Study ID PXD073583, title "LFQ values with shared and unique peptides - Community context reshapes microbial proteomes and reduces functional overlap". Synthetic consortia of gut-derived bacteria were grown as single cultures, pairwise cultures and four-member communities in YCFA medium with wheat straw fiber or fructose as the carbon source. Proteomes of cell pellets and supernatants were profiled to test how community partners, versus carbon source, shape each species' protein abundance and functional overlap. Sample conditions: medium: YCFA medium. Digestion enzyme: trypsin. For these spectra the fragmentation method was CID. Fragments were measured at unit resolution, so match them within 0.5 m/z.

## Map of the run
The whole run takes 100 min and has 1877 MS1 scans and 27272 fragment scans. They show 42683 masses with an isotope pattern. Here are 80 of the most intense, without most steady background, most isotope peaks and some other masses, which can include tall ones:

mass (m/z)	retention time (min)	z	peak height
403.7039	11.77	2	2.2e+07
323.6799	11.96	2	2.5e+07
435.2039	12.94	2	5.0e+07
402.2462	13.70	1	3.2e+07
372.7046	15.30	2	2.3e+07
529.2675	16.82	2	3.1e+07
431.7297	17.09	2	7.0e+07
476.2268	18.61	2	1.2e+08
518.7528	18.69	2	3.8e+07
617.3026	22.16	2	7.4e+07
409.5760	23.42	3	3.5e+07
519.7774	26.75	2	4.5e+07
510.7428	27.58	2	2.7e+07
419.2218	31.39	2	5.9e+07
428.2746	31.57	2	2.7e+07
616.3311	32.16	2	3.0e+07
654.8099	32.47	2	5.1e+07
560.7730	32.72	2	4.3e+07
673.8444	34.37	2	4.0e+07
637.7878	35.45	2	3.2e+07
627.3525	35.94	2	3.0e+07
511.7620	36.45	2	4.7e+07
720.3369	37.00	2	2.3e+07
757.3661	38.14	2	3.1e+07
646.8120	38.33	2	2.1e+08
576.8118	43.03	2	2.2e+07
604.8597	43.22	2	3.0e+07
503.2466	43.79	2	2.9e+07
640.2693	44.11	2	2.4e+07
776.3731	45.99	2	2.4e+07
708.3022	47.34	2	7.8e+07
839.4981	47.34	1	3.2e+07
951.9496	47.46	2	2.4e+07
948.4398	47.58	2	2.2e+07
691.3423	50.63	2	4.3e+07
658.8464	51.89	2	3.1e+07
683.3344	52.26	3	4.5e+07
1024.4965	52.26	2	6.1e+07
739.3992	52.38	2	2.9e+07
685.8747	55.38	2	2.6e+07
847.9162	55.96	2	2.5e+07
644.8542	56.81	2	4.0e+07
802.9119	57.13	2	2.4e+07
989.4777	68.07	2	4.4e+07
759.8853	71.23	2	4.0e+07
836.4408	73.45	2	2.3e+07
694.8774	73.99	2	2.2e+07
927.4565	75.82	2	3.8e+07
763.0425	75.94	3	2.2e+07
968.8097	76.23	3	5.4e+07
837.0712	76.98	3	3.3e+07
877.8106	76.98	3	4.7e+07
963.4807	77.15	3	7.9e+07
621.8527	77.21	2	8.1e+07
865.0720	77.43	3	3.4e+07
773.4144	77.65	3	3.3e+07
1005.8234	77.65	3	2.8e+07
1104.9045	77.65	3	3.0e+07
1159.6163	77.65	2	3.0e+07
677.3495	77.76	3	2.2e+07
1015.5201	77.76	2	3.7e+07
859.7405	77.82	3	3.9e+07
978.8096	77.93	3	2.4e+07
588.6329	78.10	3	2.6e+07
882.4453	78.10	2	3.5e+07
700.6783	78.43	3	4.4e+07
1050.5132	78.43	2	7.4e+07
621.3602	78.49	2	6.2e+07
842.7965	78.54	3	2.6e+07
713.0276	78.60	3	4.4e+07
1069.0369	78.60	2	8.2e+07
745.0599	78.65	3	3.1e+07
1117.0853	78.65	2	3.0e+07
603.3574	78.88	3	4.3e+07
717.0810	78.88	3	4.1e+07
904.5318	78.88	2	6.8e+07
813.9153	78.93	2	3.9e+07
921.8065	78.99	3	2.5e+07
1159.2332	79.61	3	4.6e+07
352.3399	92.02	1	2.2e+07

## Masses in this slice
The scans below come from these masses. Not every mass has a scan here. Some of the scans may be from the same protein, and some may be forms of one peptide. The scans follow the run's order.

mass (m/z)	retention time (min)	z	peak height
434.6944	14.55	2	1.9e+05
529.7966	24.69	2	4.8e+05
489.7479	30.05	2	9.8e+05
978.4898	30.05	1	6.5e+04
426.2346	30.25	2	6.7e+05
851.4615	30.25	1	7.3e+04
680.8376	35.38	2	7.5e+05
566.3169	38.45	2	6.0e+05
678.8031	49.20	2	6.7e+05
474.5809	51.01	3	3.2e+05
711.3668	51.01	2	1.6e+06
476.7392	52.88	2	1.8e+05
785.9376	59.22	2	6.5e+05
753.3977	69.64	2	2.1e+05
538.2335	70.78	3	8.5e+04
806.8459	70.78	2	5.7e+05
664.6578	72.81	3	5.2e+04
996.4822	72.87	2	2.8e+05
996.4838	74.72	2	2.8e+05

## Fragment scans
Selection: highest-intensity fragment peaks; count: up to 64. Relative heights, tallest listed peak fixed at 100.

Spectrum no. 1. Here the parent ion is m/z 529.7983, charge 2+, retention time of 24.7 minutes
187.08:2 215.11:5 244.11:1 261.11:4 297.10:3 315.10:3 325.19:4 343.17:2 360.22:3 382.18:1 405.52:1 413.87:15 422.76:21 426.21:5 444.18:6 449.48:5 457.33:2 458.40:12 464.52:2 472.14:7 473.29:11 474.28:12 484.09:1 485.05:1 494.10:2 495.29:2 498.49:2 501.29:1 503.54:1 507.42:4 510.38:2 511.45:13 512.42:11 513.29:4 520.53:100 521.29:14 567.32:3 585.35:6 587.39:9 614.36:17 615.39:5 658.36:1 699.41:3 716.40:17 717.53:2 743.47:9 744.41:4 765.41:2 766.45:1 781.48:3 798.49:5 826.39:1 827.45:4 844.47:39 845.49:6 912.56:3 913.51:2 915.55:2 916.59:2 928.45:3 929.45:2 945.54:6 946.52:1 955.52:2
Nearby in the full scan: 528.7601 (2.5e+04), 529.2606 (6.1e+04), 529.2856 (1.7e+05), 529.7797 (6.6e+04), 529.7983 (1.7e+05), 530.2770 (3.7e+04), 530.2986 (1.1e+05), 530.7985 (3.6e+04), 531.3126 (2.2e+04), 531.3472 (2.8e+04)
Assignment: ITQELNVNK (prob. 0.90)
From: S1 motif domain-containing protein (SAMN02745229_02969, A0A1M6AHX5, Butyrivibrio fibrisolvens)
Fragment ions:
- y_2, 261.11
- y_3, 360.22
- y_4, 474.28
- y_5, 587.39
- y_6, 716.40
- y_7, 844.47
- y_7++, 422.76
- y_8, 945.54
- y_8++, 473.29
- b_2, 215.11
- b_4, 472.14
- b_5, 585.35
- b_7, 798.49
- b_8, 912.56
- y_4-NH3, 457.33
- y_7-NH3, 827.45
- y_7-H2O++, 413.87
- y_8-NH3, 928.45
- b_3-H2O, 325.19
- b_5-H2O, 567.32
- b_7-NH3, 781.48
- a_2, 187.08
- precursor-H2O++, 520.53
- y_6 M+1, 717.53
- y_7 M+1, 845.49
- y_8-NH3 M+1, 929.45
- y_8 M+1, 946.52

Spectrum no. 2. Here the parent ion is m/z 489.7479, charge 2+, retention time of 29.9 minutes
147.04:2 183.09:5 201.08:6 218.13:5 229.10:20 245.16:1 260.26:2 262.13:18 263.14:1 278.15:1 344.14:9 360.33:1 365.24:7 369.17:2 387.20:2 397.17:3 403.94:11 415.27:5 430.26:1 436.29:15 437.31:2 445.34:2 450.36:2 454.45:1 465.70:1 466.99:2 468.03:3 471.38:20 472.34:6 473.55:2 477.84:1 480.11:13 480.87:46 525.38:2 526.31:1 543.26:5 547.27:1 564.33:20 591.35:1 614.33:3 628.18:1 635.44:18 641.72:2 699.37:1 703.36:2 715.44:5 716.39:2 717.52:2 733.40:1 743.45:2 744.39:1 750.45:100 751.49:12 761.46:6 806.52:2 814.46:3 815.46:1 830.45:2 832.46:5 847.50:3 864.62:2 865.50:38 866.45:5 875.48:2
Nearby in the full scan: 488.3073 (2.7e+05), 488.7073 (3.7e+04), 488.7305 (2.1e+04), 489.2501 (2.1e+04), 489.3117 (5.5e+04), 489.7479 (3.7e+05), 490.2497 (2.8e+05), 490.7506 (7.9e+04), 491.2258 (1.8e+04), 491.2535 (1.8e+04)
Assignment: IDDAQAFAK (prob. 0.99)
From: Glycerophosphoryl diester phosphodiesterase (SAMN02745229_02764, A0A1M5ZW82, Butyrivibrio fibrisolvens)
Fragment ions:
- y_2, 218.13
- y_3, 365.24
- y_4, 436.29
- y_5, 564.33
- y_6, 635.44
- y_7, 750.45
- y_8, 865.50
- b_2, 229.10
- b_3, 344.14
- b_4, 415.27
- b_5, 543.26
- b_6, 614.33
- b_7, 761.46
- b_8, 832.46
- y_8-H2O, 847.50
- b_4-H2O, 397.17
- b_7-H2O, 743.45
- b_8-H2O, 814.46
- a_4, 387.20
- precursor-H2O++, 480.87
- y_4 M+1, 437.31
- y_7 M+1, 751.49
- y_8 M+1, 866.45

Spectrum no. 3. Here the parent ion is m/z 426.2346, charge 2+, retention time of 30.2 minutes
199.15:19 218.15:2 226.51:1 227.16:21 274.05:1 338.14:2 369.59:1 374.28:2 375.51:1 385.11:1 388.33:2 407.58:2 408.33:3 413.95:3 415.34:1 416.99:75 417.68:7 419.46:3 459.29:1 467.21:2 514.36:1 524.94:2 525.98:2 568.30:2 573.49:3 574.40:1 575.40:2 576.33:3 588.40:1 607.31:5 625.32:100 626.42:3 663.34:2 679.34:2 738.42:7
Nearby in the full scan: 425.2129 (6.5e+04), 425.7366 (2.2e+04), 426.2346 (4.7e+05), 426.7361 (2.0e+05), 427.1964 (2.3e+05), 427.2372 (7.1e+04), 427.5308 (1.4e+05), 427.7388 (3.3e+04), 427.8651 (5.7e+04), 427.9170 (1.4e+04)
Assignment: ILGTEYR (prob. 0.99)
From: Glycerophosphoryl diester phosphodiesterase (SAMN02745229_02764, A0A1M5ZW82, Butyrivibrio fibrisolvens)
Fragment ions:
- y_2, 338.14
- y_3, 467.21
- y_5, 625.32
- y_6, 738.42
- b_2, 227.16
- y_5-H2O, 607.31
- a_2, 199.15
- precursor-H2O++, 416.99
- y_5 M+1, 626.42

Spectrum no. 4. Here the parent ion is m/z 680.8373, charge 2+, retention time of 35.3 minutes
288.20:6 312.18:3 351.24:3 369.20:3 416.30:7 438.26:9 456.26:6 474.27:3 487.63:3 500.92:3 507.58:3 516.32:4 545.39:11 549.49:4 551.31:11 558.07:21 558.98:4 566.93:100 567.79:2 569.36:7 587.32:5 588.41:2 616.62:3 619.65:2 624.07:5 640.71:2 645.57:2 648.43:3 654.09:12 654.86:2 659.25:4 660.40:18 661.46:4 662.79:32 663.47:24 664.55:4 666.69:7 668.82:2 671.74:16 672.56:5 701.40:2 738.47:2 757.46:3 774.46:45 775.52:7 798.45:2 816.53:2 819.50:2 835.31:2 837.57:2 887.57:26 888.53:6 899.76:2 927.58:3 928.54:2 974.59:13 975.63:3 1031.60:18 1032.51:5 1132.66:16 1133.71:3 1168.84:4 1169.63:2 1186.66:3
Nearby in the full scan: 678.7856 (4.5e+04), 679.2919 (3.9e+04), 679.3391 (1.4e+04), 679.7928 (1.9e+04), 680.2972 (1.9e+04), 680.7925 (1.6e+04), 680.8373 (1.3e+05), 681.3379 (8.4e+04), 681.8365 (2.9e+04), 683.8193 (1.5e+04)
Assignment: EVTGSLNDEQLR (prob. 0.99)
From: S1 motif domain-containing protein (SAMN02745229_02969, A0A1M6AHX5, Butyrivibrio fibrisolvens)
Fragment ions:
- y_2, 288.20
- y_3, 416.30
- y_4, 545.39
- y_5, 660.40
- y_6, 774.46
- y_7, 887.57
- y_8, 974.59
- y_9, 1031.60
- y_9++, 516.32
- y_10, 1132.66
- y_10++, 566.93
- b_5, 474.27
- b_6, 587.32
- b_7, 701.40
- b_8, 816.53
- b_11, 1186.66
- y_6-NH3, 757.46
- y_10-H2O++, 558.07
- b_3-H2O, 312.18
- b_4-H2O, 369.20
- b_5-H2O, 456.26
- b_6-H2O, 569.36
- b_8-H2O, 798.45
- b_9-H2O, 927.58
- precursor-H2O++, 671.74
- b_6 M+1, 588.41
- y_5 M+1, 661.46
- y_6 M+1, 775.52
- y_7 M+1, 888.53
- y_8 M+1, 975.63
- y_9 M+1, 1032.51
- y_10 M+1, 1133.71

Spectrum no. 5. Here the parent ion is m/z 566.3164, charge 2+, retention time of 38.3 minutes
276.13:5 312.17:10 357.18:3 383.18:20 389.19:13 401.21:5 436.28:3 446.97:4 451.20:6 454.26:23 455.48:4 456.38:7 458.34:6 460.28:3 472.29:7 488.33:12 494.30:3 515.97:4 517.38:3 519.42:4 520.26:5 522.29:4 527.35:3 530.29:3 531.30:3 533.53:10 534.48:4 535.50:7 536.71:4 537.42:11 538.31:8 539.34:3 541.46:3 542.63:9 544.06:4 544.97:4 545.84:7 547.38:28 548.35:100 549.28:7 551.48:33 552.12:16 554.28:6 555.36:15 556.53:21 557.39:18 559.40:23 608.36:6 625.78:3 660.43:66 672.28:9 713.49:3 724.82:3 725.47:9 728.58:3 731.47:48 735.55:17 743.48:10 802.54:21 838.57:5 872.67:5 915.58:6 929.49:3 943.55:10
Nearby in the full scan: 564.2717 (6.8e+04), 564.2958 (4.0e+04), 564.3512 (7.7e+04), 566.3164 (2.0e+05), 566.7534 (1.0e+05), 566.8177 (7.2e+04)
Assignment: ESLAATAVIEK (prob. 0.99)
From: Glycerophosphoryl diester phosphodiesterase (SAMN02745229_02764, A0A1M5ZW82, Butyrivibrio fibrisolvens)
Fragment ions:
- y_2, 276.13
- y_3, 389.19
- y_4, 488.33
- y_5, 559.40
- y_6, 660.43
- y_7, 731.47
- y_8, 802.54
- y_9, 915.58
- y_9++, 458.34
- b_4, 401.21
- b_5, 472.29
- b_8, 743.48
- y_5-H2O, 541.46
- y_7-H2O, 713.49
- b_3-H2O, 312.17
- b_4-H2O, 383.18
- b_5-H2O, 454.26
- b_6-H2O, 555.36
- b_8-H2O, 725.47
- b_9-H2O, 838.57

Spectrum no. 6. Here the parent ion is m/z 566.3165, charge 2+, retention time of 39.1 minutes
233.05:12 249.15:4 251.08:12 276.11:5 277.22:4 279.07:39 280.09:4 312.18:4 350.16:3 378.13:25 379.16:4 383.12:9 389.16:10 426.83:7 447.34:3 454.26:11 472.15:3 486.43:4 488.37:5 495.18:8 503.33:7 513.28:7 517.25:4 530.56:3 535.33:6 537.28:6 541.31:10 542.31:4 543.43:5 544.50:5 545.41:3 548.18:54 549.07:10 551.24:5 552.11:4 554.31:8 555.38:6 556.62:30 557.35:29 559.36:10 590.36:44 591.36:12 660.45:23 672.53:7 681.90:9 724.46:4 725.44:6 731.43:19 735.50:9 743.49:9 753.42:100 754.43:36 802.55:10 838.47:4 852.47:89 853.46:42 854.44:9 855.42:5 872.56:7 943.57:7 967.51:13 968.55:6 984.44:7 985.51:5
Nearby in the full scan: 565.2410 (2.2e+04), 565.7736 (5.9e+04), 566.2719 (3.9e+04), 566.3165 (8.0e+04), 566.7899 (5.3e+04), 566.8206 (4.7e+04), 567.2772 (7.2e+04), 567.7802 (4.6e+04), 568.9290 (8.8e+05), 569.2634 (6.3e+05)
The same precursor as scan 5. The peaks in common include scan 5's b_8, y_2, y_3, y_4, y_5, y_6, y_7 and y_8.
Assignment: ESLAATAVIEK (prob. 0.99)
From: Glycerophosphoryl diester phosphodiesterase (SAMN02745229_02764, A0A1M5ZW82, Butyrivibrio fibrisolvens)
Fragment ions:
- y_2, 276.11
- y_3, 389.16
- y_4, 488.37
- y_5, 559.36
- y_6, 660.45
- y_7, 731.43
- y_8, 802.55
- b_5, 472.15
- b_8, 743.49
- y_5-H2O, 541.31
- b_3-H2O, 312.18
- b_4-H2O, 383.12
- b_5-H2O, 454.26
- b_8-H2O, 725.44
- b_9-H2O, 838.47
- b_10-H2O, 967.51
- precursor-H2O++, 557.35
- b_10-H2O M+1, 968.55

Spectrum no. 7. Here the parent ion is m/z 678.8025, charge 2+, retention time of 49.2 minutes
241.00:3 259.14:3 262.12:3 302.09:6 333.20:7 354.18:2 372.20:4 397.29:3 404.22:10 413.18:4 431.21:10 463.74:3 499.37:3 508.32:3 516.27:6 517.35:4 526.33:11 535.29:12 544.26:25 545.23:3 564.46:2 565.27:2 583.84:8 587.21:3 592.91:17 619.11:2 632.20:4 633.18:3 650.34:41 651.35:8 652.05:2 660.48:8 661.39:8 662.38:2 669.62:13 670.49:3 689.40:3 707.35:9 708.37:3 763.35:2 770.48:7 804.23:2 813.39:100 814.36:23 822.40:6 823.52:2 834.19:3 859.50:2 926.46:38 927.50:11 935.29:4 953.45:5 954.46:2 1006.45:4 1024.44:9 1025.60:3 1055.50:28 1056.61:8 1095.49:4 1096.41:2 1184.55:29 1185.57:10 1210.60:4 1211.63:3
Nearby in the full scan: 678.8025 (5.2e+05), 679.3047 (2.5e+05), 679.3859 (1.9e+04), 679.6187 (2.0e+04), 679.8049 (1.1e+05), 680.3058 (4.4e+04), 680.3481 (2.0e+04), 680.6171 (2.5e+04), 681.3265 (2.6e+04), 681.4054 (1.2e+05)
Assignment: TAEELYDMAADK (prob. 0.99)
From: Glycerophosphoryl diester phosphodiesterase (SAMN02745229_02764, A0A1M5ZW82, Butyrivibrio fibrisolvens)
Fragment ions:
- y_2, 262.12
- y_3, 333.20
- y_4, 404.22
- y_5, 535.29
- y_6, 650.34
- y_7, 813.39
- y_8, 926.46
- y_8++, 463.74
- y_9, 1055.50
- y_10, 1184.55
- y_10++, 592.91
- b_3, 302.09
- b_4, 431.21
- b_5, 544.26
- b_6, 707.35
- b_7, 822.40
- b_8, 953.45
- b_9, 1024.44
- b_10, 1095.49
- b_11, 1210.60
- y_6-H2O, 632.20
- y_10-H2O++, 583.84
- b_4-H2O, 413.18
- b_5-H2O, 526.33
- b_6-H2O, 689.40
- b_9-H2O, 1006.45
- a_5, 516.27
- precursor-H2O++, 669.62
- b_5 M+1, 545.23
- y_6 M+1, 651.35
- b_6 M+1, 708.37
- y_7 M+1, 814.36
- b_7 M+1, 823.52
- y_8 M+1, 927.50
- b_8 M+1, 954.46
- b_9 M+1, 1025.60
- y_9 M+1, 1056.61
- b_10 M+1, 1096.41
- y_10 M+1, 1185.57
- b_11 M+1, 1211.63

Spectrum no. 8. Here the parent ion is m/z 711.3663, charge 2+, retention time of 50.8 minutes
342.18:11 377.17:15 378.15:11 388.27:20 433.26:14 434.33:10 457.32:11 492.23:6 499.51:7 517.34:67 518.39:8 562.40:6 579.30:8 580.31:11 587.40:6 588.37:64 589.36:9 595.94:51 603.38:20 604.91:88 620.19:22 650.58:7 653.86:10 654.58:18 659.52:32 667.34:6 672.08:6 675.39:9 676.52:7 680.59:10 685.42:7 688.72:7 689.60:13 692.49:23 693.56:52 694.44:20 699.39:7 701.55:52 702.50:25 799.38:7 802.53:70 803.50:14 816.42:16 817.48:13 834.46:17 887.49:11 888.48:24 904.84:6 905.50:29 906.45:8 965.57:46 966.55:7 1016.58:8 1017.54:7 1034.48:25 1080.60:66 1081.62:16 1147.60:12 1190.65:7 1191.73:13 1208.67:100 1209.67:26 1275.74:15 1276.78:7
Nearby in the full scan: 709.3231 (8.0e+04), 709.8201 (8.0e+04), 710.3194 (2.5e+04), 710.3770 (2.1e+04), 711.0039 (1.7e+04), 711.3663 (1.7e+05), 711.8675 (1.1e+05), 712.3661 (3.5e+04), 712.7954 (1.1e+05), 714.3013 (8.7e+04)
Assignment: NVQDYTLAELQK (prob. 0.99)
From: Glycerophosphoryl diester phosphodiesterase (SAMN02745229_02764, A0A1M5ZW82, Butyrivibrio fibrisolvens)
Fragment ions:
- y_3, 388.27
- y_4, 517.34
- y_5, 588.37
- y_6, 701.55
- y_7, 802.53
- y_8, 965.57
- y_9, 1080.60
- y_10, 1208.67
- y_10++, 604.91
- y_11++, 654.58
- b_3, 342.18
- b_4, 457.32
- b_5, 620.19
- b_7, 834.46
- b_8, 905.50
- b_9, 1034.48
- b_10, 1147.60
- b_11, 1275.74
- y_10-H2O, 1190.65
- y_10-H2O++, 595.94
- b_5-NH3, 603.38
- b_7-H2O, 816.42
- b_8-H2O, 887.49
- b_8-NH3, 888.48
- b_9-H2O, 1016.58
- y_4 M+1, 518.39
- y_5 M+1, 589.36
- y_7 M+1, 803.50
- b_8 M+1, 906.45
- y_8 M+1, 966.55
- y_9 M+1, 1081.62
- y_10 M+1, 1209.67
- b_11 M+1, 1276.78

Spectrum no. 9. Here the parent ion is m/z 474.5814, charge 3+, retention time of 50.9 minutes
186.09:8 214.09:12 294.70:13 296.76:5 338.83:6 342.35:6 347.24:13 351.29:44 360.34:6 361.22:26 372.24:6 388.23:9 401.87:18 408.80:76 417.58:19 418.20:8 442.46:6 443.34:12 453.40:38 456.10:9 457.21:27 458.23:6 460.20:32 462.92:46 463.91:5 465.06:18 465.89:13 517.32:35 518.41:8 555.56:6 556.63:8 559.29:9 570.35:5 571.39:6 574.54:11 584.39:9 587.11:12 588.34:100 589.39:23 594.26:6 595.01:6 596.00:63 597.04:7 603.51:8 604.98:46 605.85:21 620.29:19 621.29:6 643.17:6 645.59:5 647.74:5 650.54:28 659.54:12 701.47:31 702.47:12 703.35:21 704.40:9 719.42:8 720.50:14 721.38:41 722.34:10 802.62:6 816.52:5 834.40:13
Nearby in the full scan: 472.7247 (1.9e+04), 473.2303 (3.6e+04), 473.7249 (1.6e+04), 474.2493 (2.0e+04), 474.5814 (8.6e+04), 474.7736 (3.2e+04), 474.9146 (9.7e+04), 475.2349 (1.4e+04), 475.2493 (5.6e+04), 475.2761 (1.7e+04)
The same neutral mass as scan 8, in a different charge state and at about the same time. The peaks in common include that scan's b_5, b_7, y_3, y_4, y_5, y_6, y_7 and y_10++.
Assignment: NVQDYTLAELQK (prob. 0.99)
From: Glycerophosphoryl diester phosphodiesterase (SAMN02745229_02764, A0A1M5ZW82, Butyrivibrio fibrisolvens)
Fragment ions:
- y_3, 388.23
- y_4, 517.32
- y_5, 588.34
- y_5++, 294.70
- y_6, 701.47
- y_6++, 351.29
- y_7, 802.62
- y_7++, 401.87
- y_10++, 604.98
- b_2, 214.09
- b_4, 457.21
- b_5, 620.29
- b_6, 721.38
- b_6++, 361.22
- b_7, 834.40
- b_8++, 453.40
- b_10++, 574.54
- y_5-H2O, 570.35
- y_5-NH3, 571.39
- b_6-H2O, 703.35
- b_7-H2O++, 408.80
- a_2, 186.09
- b_4 M+1, 458.23
- y_4 M+1, 518.41
- y_5 M+1, 589.39
- b_5 M+1, 621.29
- y_6 M+1, 702.47
- b_6-H2O M+1, 704.40
- b_6 M+1, 722.34

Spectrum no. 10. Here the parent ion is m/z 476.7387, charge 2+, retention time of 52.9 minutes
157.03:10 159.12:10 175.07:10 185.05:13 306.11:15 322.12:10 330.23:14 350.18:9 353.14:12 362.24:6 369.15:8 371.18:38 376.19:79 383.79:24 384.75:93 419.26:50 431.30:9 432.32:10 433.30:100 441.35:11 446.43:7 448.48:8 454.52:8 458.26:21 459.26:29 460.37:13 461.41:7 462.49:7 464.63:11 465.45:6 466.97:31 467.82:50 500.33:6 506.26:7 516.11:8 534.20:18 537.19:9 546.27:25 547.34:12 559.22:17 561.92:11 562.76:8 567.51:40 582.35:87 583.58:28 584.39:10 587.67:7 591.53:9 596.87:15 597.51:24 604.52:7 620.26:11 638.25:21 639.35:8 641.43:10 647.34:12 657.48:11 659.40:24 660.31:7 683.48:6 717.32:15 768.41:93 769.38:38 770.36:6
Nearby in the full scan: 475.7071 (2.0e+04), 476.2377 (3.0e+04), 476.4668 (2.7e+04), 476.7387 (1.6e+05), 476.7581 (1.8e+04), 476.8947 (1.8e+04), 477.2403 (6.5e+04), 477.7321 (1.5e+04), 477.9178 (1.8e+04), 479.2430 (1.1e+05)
Assignment: SPWYLMR (prob. 0.99)
From: Glycerophosphoryl diester phosphodiesterase (SAMN02745229_02764, A0A1M5ZW82, Butyrivibrio fibrisolvens)
Fragment ions:
- y_1, 175.07
- y_2, 306.11
- y_3, 419.26
- y_4, 582.35
- y_5, 768.41
- y_5++, 384.75
- y_6++, 433.30
- b_2, 185.05
- b_3, 371.18
- b_4, 534.20
- b_5, 647.34
- b_3-H2O, 353.14
- b_4-H2O, 516.11
- a_4, 506.26
- a_2 or y_1-H2O, 157.03
- precursor-H2O++, 467.82
- imm. W, 159.12
- y_5 M+1, 769.38

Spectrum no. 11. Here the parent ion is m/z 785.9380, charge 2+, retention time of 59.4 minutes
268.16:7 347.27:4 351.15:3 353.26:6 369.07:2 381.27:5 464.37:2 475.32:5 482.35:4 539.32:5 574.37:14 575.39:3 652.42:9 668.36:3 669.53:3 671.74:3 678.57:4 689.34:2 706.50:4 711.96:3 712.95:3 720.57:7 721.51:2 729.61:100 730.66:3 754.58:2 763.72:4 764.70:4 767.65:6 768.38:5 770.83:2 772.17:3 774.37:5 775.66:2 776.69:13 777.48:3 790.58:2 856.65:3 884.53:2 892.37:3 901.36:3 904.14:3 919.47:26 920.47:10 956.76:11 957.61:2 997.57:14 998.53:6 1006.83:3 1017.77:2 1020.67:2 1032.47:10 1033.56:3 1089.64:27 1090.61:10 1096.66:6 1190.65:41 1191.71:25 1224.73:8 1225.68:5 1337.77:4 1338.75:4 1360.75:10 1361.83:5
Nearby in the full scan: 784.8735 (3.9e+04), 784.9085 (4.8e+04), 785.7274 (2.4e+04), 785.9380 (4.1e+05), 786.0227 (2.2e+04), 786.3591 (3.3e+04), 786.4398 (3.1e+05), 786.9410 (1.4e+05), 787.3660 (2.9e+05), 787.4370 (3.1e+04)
Assignment: IPGITGIETDVQLSK (prob. 0.99)
From: Glycerophosphoryl diester phosphodiesterase (SAMN02745229_02764, A0A1M5ZW82, Butyrivibrio fibrisolvens)
Fragment ions:
- y_3, 347.27
- y_4, 475.32
- y_5, 574.37
- y_6, 689.34
- y_7, 790.58
- y_8, 919.47
- y_9, 1032.47
- y_10, 1089.64
- y_11, 1190.65
- y_13, 1360.75
- y_14++, 729.61
- b_3, 268.16
- b_4, 381.27
- b_5, 482.35
- b_6, 539.32
- b_7, 652.42
- b_10, 997.57
- b_11, 1096.66
- b_12, 1224.73
- b_13, 1337.77
- b_5-H2O, 464.37
- a_4, 353.26
- precursor-H2O++, 776.69
- y_5 M+1, 575.39
- y_8 M+1, 920.47
- b_10 M+1, 998.53
- y_9 M+1, 1033.56
- y_10 M+1, 1090.61
- y_11 M+1, 1191.71
- b_12 M+1, 1225.68
- b_13 M+1, 1338.75
- y_13 M+1, 1361.83

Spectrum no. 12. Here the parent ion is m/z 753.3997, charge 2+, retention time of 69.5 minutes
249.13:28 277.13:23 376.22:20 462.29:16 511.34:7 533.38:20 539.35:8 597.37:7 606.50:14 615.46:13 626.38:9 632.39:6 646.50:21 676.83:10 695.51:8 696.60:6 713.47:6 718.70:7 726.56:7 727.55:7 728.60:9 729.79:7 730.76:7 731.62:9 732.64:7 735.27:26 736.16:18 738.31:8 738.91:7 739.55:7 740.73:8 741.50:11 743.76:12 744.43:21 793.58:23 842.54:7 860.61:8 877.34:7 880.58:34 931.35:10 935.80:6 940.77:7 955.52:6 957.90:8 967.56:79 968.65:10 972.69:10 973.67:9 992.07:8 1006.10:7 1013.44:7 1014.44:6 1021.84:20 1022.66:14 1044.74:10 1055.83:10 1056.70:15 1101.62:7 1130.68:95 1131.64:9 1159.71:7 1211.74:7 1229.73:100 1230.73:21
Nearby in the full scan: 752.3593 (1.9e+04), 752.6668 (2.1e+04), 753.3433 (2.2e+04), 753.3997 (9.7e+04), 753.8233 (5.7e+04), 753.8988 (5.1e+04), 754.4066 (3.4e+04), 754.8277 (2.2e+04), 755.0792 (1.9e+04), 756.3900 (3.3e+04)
Assignment: YIVYSSFLADSIK (prob. 0.99)
From: Glycerophosphoryl diester phosphodiesterase (SAMN02745229_02764, A0A1M5ZW82, Butyrivibrio fibrisolvens)
Fragment ions:
- y_4, 462.29
- y_5, 533.38
- y_6, 646.50
- y_7, 793.58
- y_8, 880.58
- y_9, 967.56
- y_10, 1130.68
- y_11, 1229.73
- y_11++, 615.46
- b_2, 277.13
- b_3, 376.22
- b_4, 539.35
- b_5, 626.38
- b_6, 713.47
- b_7, 860.61
- b_9, 1044.74
- b_10, 1159.71
- y_11-H2O, 1211.74
- b_6-H2O, 695.51
- b_7-H2O, 842.54
- b_8-H2O, 955.52
- a_2, 249.13
- a_4, 511.34
- precursor-H2O++, 744.43
- y_9 M+1, 968.65
- y_10 M+1, 1131.64
- y_11 M+1, 1230.73

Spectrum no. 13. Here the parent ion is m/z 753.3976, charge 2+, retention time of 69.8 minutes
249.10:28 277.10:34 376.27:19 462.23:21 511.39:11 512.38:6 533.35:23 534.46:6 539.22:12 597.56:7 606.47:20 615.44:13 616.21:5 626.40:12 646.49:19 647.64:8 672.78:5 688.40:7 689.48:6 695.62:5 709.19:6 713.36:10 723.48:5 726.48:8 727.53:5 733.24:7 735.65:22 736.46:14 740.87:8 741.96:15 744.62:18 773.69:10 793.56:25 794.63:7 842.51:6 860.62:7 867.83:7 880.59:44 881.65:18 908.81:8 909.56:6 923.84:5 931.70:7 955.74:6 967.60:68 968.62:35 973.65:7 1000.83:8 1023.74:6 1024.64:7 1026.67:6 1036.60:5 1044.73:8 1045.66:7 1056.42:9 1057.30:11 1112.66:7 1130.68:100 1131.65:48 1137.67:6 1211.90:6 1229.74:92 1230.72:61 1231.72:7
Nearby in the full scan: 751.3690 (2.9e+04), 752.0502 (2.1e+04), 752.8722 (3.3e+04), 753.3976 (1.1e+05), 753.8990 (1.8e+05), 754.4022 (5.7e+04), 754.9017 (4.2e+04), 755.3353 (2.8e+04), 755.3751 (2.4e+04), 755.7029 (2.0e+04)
Same precursor as scan 12 and at about the same time. Shared peaks include scan 12's y_5, y_6, y_7, y_8, y_9, y_10, y_11 and y_11++.
Assignment: YIVYSSFLADSIK (prob. 0.99)
From: Glycerophosphoryl diester phosphodiesterase (SAMN02745229_02764, A0A1M5ZW82, Butyrivibrio fibrisolvens)
Fragment ions:
- y_4, 462.23
- y_5, 533.35
- y_6, 646.49
- y_7, 793.56
- y_8, 880.59
- y_9, 967.60
- y_10, 1130.68
- y_11, 1229.74
- y_11++, 615.44
- b_2, 277.10
- b_3, 376.27
- b_4, 539.22
- b_5, 626.40
- b_6, 713.36
- b_7, 860.62
- b_8, 973.65
- b_9, 1044.73
- y_10-H2O, 1112.66
- y_11-H2O++, 606.47
- b_7-H2O, 842.51
- b_9-H2O, 1026.67
- a_2, 249.10
- a_4, 511.39
- precursor-H2O++, 744.62
- y_5 M+1, 534.46
- y_6 M+1, 647.64
- y_7 M+1, 794.63
- y_8 M+1, 881.65
- y_9 M+1, 968.62
- y_10 M+1, 1131.65
- y_11 M+1, 1230.72

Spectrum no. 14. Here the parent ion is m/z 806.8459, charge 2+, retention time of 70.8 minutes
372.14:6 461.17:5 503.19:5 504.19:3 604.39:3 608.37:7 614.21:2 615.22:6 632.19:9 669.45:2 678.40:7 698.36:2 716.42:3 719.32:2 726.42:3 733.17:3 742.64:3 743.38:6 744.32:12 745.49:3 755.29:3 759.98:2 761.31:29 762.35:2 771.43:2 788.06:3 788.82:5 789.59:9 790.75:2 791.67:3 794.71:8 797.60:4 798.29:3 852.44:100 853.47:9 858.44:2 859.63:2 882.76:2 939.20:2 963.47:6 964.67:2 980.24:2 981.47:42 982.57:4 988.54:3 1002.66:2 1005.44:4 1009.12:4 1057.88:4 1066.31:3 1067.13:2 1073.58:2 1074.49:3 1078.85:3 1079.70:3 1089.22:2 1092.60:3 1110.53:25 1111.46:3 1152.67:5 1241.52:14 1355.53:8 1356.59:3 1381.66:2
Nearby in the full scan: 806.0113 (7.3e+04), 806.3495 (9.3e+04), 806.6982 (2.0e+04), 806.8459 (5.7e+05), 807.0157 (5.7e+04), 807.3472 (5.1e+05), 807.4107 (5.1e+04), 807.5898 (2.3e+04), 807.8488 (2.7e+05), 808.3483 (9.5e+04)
Assignment: AWNMEEPFFNDGR (prob. 0.99)
From: Glycerophosphoryl diester phosphodiesterase (SAMN02745229_02764, A0A1M5ZW82, Butyrivibrio fibrisolvens)
Fragment ions:
- y_4, 461.17
- y_5, 608.37
- y_6, 755.29
- y_7, 852.44
- y_8, 981.47
- y_9, 1110.53
- y_10, 1241.52
- y_11, 1355.53
- y_11++, 678.40
- y_12++, 771.43
- b_3, 372.14
- b_4, 503.19
- b_5, 632.19
- b_6, 761.31
- b_7, 858.44
- b_8, 1005.44
- b_11, 1381.66
- y_8-H2O, 963.47
- b_5-H2O, 614.21
- b_5-NH3, 615.22
- b_6-H2O, 743.38
- b_6-NH3, 744.32
- b_6-NH3 M+1, 745.49
- b_6 M+1, 762.35
- y_7 M+1, 853.47
- y_8 M+1, 982.57
- y_9 M+1, 1111.46
- y_11 M+1, 1356.59

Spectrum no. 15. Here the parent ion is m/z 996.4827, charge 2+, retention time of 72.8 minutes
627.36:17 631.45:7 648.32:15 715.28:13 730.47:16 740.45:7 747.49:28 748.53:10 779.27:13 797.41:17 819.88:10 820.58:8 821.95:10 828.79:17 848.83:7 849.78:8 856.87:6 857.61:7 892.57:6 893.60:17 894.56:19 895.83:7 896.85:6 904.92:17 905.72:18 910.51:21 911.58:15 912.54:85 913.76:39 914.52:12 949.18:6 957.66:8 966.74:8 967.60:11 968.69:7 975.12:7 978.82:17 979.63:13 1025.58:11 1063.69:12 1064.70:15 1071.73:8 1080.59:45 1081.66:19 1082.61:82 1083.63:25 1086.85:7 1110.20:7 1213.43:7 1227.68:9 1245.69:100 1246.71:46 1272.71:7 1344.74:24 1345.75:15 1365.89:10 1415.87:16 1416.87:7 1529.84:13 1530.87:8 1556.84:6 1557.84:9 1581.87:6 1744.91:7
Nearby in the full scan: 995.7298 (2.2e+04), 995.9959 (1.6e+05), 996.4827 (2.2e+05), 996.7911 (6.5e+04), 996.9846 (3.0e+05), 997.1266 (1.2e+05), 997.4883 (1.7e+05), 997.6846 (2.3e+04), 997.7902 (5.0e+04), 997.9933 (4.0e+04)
Assignment: DAYINAVYGLN[Deamidated]GIDTYTK (prob. 0.98)
From: Glycerophosphoryl diester phosphodiesterase (SAMN02745229_02764, A0A1M5ZW82, Butyrivibrio fibrisolvens)
Fragment ions:
- y_5, 627.36
- y_6, 740.45
- y_7, 797.41
- y_8, 912.54
- y_9, 1025.58
- y_10, 1082.61
- y_11, 1245.69
- y_12, 1344.74
- y_13, 1415.87
- y_14, 1529.84
- y_15++, 821.95
- b_6, 648.32
- b_7, 747.49
- b_8, 910.51
- b_9, 967.60
- b_10, 1080.59
- b_15, 1581.87
- b_16, 1744.91
- y_11-H2O, 1227.68
- b_6-NH3, 631.45
- b_7-NH3, 730.47
- b_8-H2O, 892.57
- b_8-NH3, 893.60
- y_8-H2O or y_16-H2O++, 894.56
- b_7 M+1, 748.53
- b_8 M+1, 911.58
- b_9 M+1, 968.69
- b_10 M+1, 1081.66
- y_10 M+1, 1083.63
- y_11 M+1, 1246.71
- y_12 M+1, 1345.75
- y_13 M+1, 1416.87
- y_14 M+1, 1530.87

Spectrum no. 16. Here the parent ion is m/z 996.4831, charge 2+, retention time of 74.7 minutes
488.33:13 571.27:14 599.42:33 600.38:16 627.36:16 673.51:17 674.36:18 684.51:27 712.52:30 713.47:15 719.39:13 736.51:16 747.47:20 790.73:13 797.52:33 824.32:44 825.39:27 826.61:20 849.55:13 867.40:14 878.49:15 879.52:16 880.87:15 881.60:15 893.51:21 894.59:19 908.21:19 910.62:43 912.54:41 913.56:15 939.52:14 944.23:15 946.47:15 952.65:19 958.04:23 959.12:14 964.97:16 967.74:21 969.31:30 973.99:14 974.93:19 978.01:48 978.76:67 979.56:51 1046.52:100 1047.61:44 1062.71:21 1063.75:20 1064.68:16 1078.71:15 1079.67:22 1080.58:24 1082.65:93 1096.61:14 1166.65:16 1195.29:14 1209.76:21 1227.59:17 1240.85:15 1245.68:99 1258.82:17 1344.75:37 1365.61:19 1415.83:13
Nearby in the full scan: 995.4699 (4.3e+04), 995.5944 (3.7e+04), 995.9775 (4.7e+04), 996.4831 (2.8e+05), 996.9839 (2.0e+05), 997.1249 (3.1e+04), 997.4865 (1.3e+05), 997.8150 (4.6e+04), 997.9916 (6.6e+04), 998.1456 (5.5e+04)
Same precursor as scan 15, but 2 min later. Shared peaks include scan 15's b_10, y_5, y_7, y_8, y_10, y_11, y_12 and y_13.
Assignment: DAYINAVYGLN[Deamidated]GIDTYTK (prob. 0.90)
From: Glycerophosphoryl diester phosphodiesterase (SAMN02745229_02764, A0A1M5ZW82, Butyrivibrio fibrisolvens)
Fragment ions:
- y_5, 627.36
- y_7, 797.52
- y_8, 912.54
- y_10, 1082.65
- y_11, 1245.68
- y_12, 1344.75
- y_13, 1415.83
- b_7, 747.47
- b_8, 910.62
- b_10, 1080.58
- b_8-NH3, 893.51
- b_10-H2O, 1062.71
- a_7, 719.39
- y_8 M+1, 913.56

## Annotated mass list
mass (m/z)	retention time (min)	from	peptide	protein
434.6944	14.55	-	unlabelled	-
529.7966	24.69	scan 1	ITQELNVNK	S1 motif domain-containing protein (A0A1M6AHX5)
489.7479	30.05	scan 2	IDDAQAFAK	Glycerophosphoryl diester phosphodiesterase (A0A1M5ZW82)
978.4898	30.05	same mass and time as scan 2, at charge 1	IDDAQAFAK	Glycerophosphoryl diester phosphodiesterase (A0A1M5ZW82)
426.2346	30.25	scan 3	ILGTEYR	Glycerophosphoryl diester phosphodiesterase (A0A1M5ZW82)
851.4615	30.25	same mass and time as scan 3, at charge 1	ILGTEYR	Glycerophosphoryl diester phosphodiesterase (A0A1M5ZW82)
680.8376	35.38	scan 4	EVTGSLNDEQLR	S1 motif domain-containing protein (A0A1M6AHX5)
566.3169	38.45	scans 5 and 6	ESLAATAVIEK	Glycerophosphoryl diester phosphodiesterase (A0A1M5ZW82)
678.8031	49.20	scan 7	TAEELYDMAADK	Glycerophosphoryl diester phosphodiesterase (A0A1M5ZW82)
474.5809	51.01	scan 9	NVQDYTLAELQK	Glycerophosphoryl diester phosphodiesterase (A0A1M5ZW82)
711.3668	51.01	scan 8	NVQDYTLAELQK	Glycerophosphoryl diester phosphodiesterase (A0A1M5ZW82)
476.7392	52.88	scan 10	SPWYLMR	Glycerophosphoryl diester phosphodiesterase (A0A1M5ZW82)
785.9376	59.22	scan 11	IPGITGIETDVQLSK	Glycerophosphoryl diester phosphodiesterase (A0A1M5ZW82)
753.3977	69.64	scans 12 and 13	YIVYSSFLADSIK	Glycerophosphoryl diester phosphodiesterase (A0A1M5ZW82)
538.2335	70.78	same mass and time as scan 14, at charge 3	AWNMEEPFFNDGR	Glycerophosphoryl diester phosphodiesterase (A0A1M5ZW82)
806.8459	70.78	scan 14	AWNMEEPFFNDGR	Glycerophosphoryl diester phosphodiesterase (A0A1M5ZW82)
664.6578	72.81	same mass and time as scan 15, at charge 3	DAYINAVYGLN[Deamidated]GIDTYTK	Glycerophosphoryl diester phosphodiesterase (A0A1M5ZW82)
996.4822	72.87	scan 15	DAYINAVYGLN[Deamidated]GIDTYTK	Glycerophosphoryl diester phosphodiesterase (A0A1M5ZW82)
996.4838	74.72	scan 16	DAYINAVYGLN[Deamidated]GIDTYTK	Glycerophosphoryl diester phosphodiesterase (A0A1M5ZW82)

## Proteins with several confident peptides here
- Scans 1 and 4: 2 peptides of S1 motif domain-containing protein (SAMN02745229_02969, A0A1M6AHX5, Butyrivibrio fibrisolvens). These scans cover residues 7-15 and 40-51 of its 812 residues.
- Scans 2, 3, 5, 6, 7, 8, 9, 10, 11, 12, 13, 14, 15 and 16: 10 peptides of Glycerophosphoryl diester phosphodiesterase (SAMN02745229_02764, A0A1M5ZW82, Butyrivibrio fibrisolvens). These scans cover residues 35-43, 99-110, 181-205, 242-248, 320-330, 370-384, 405-416, 480-492 and 547-559 of its 588 residues.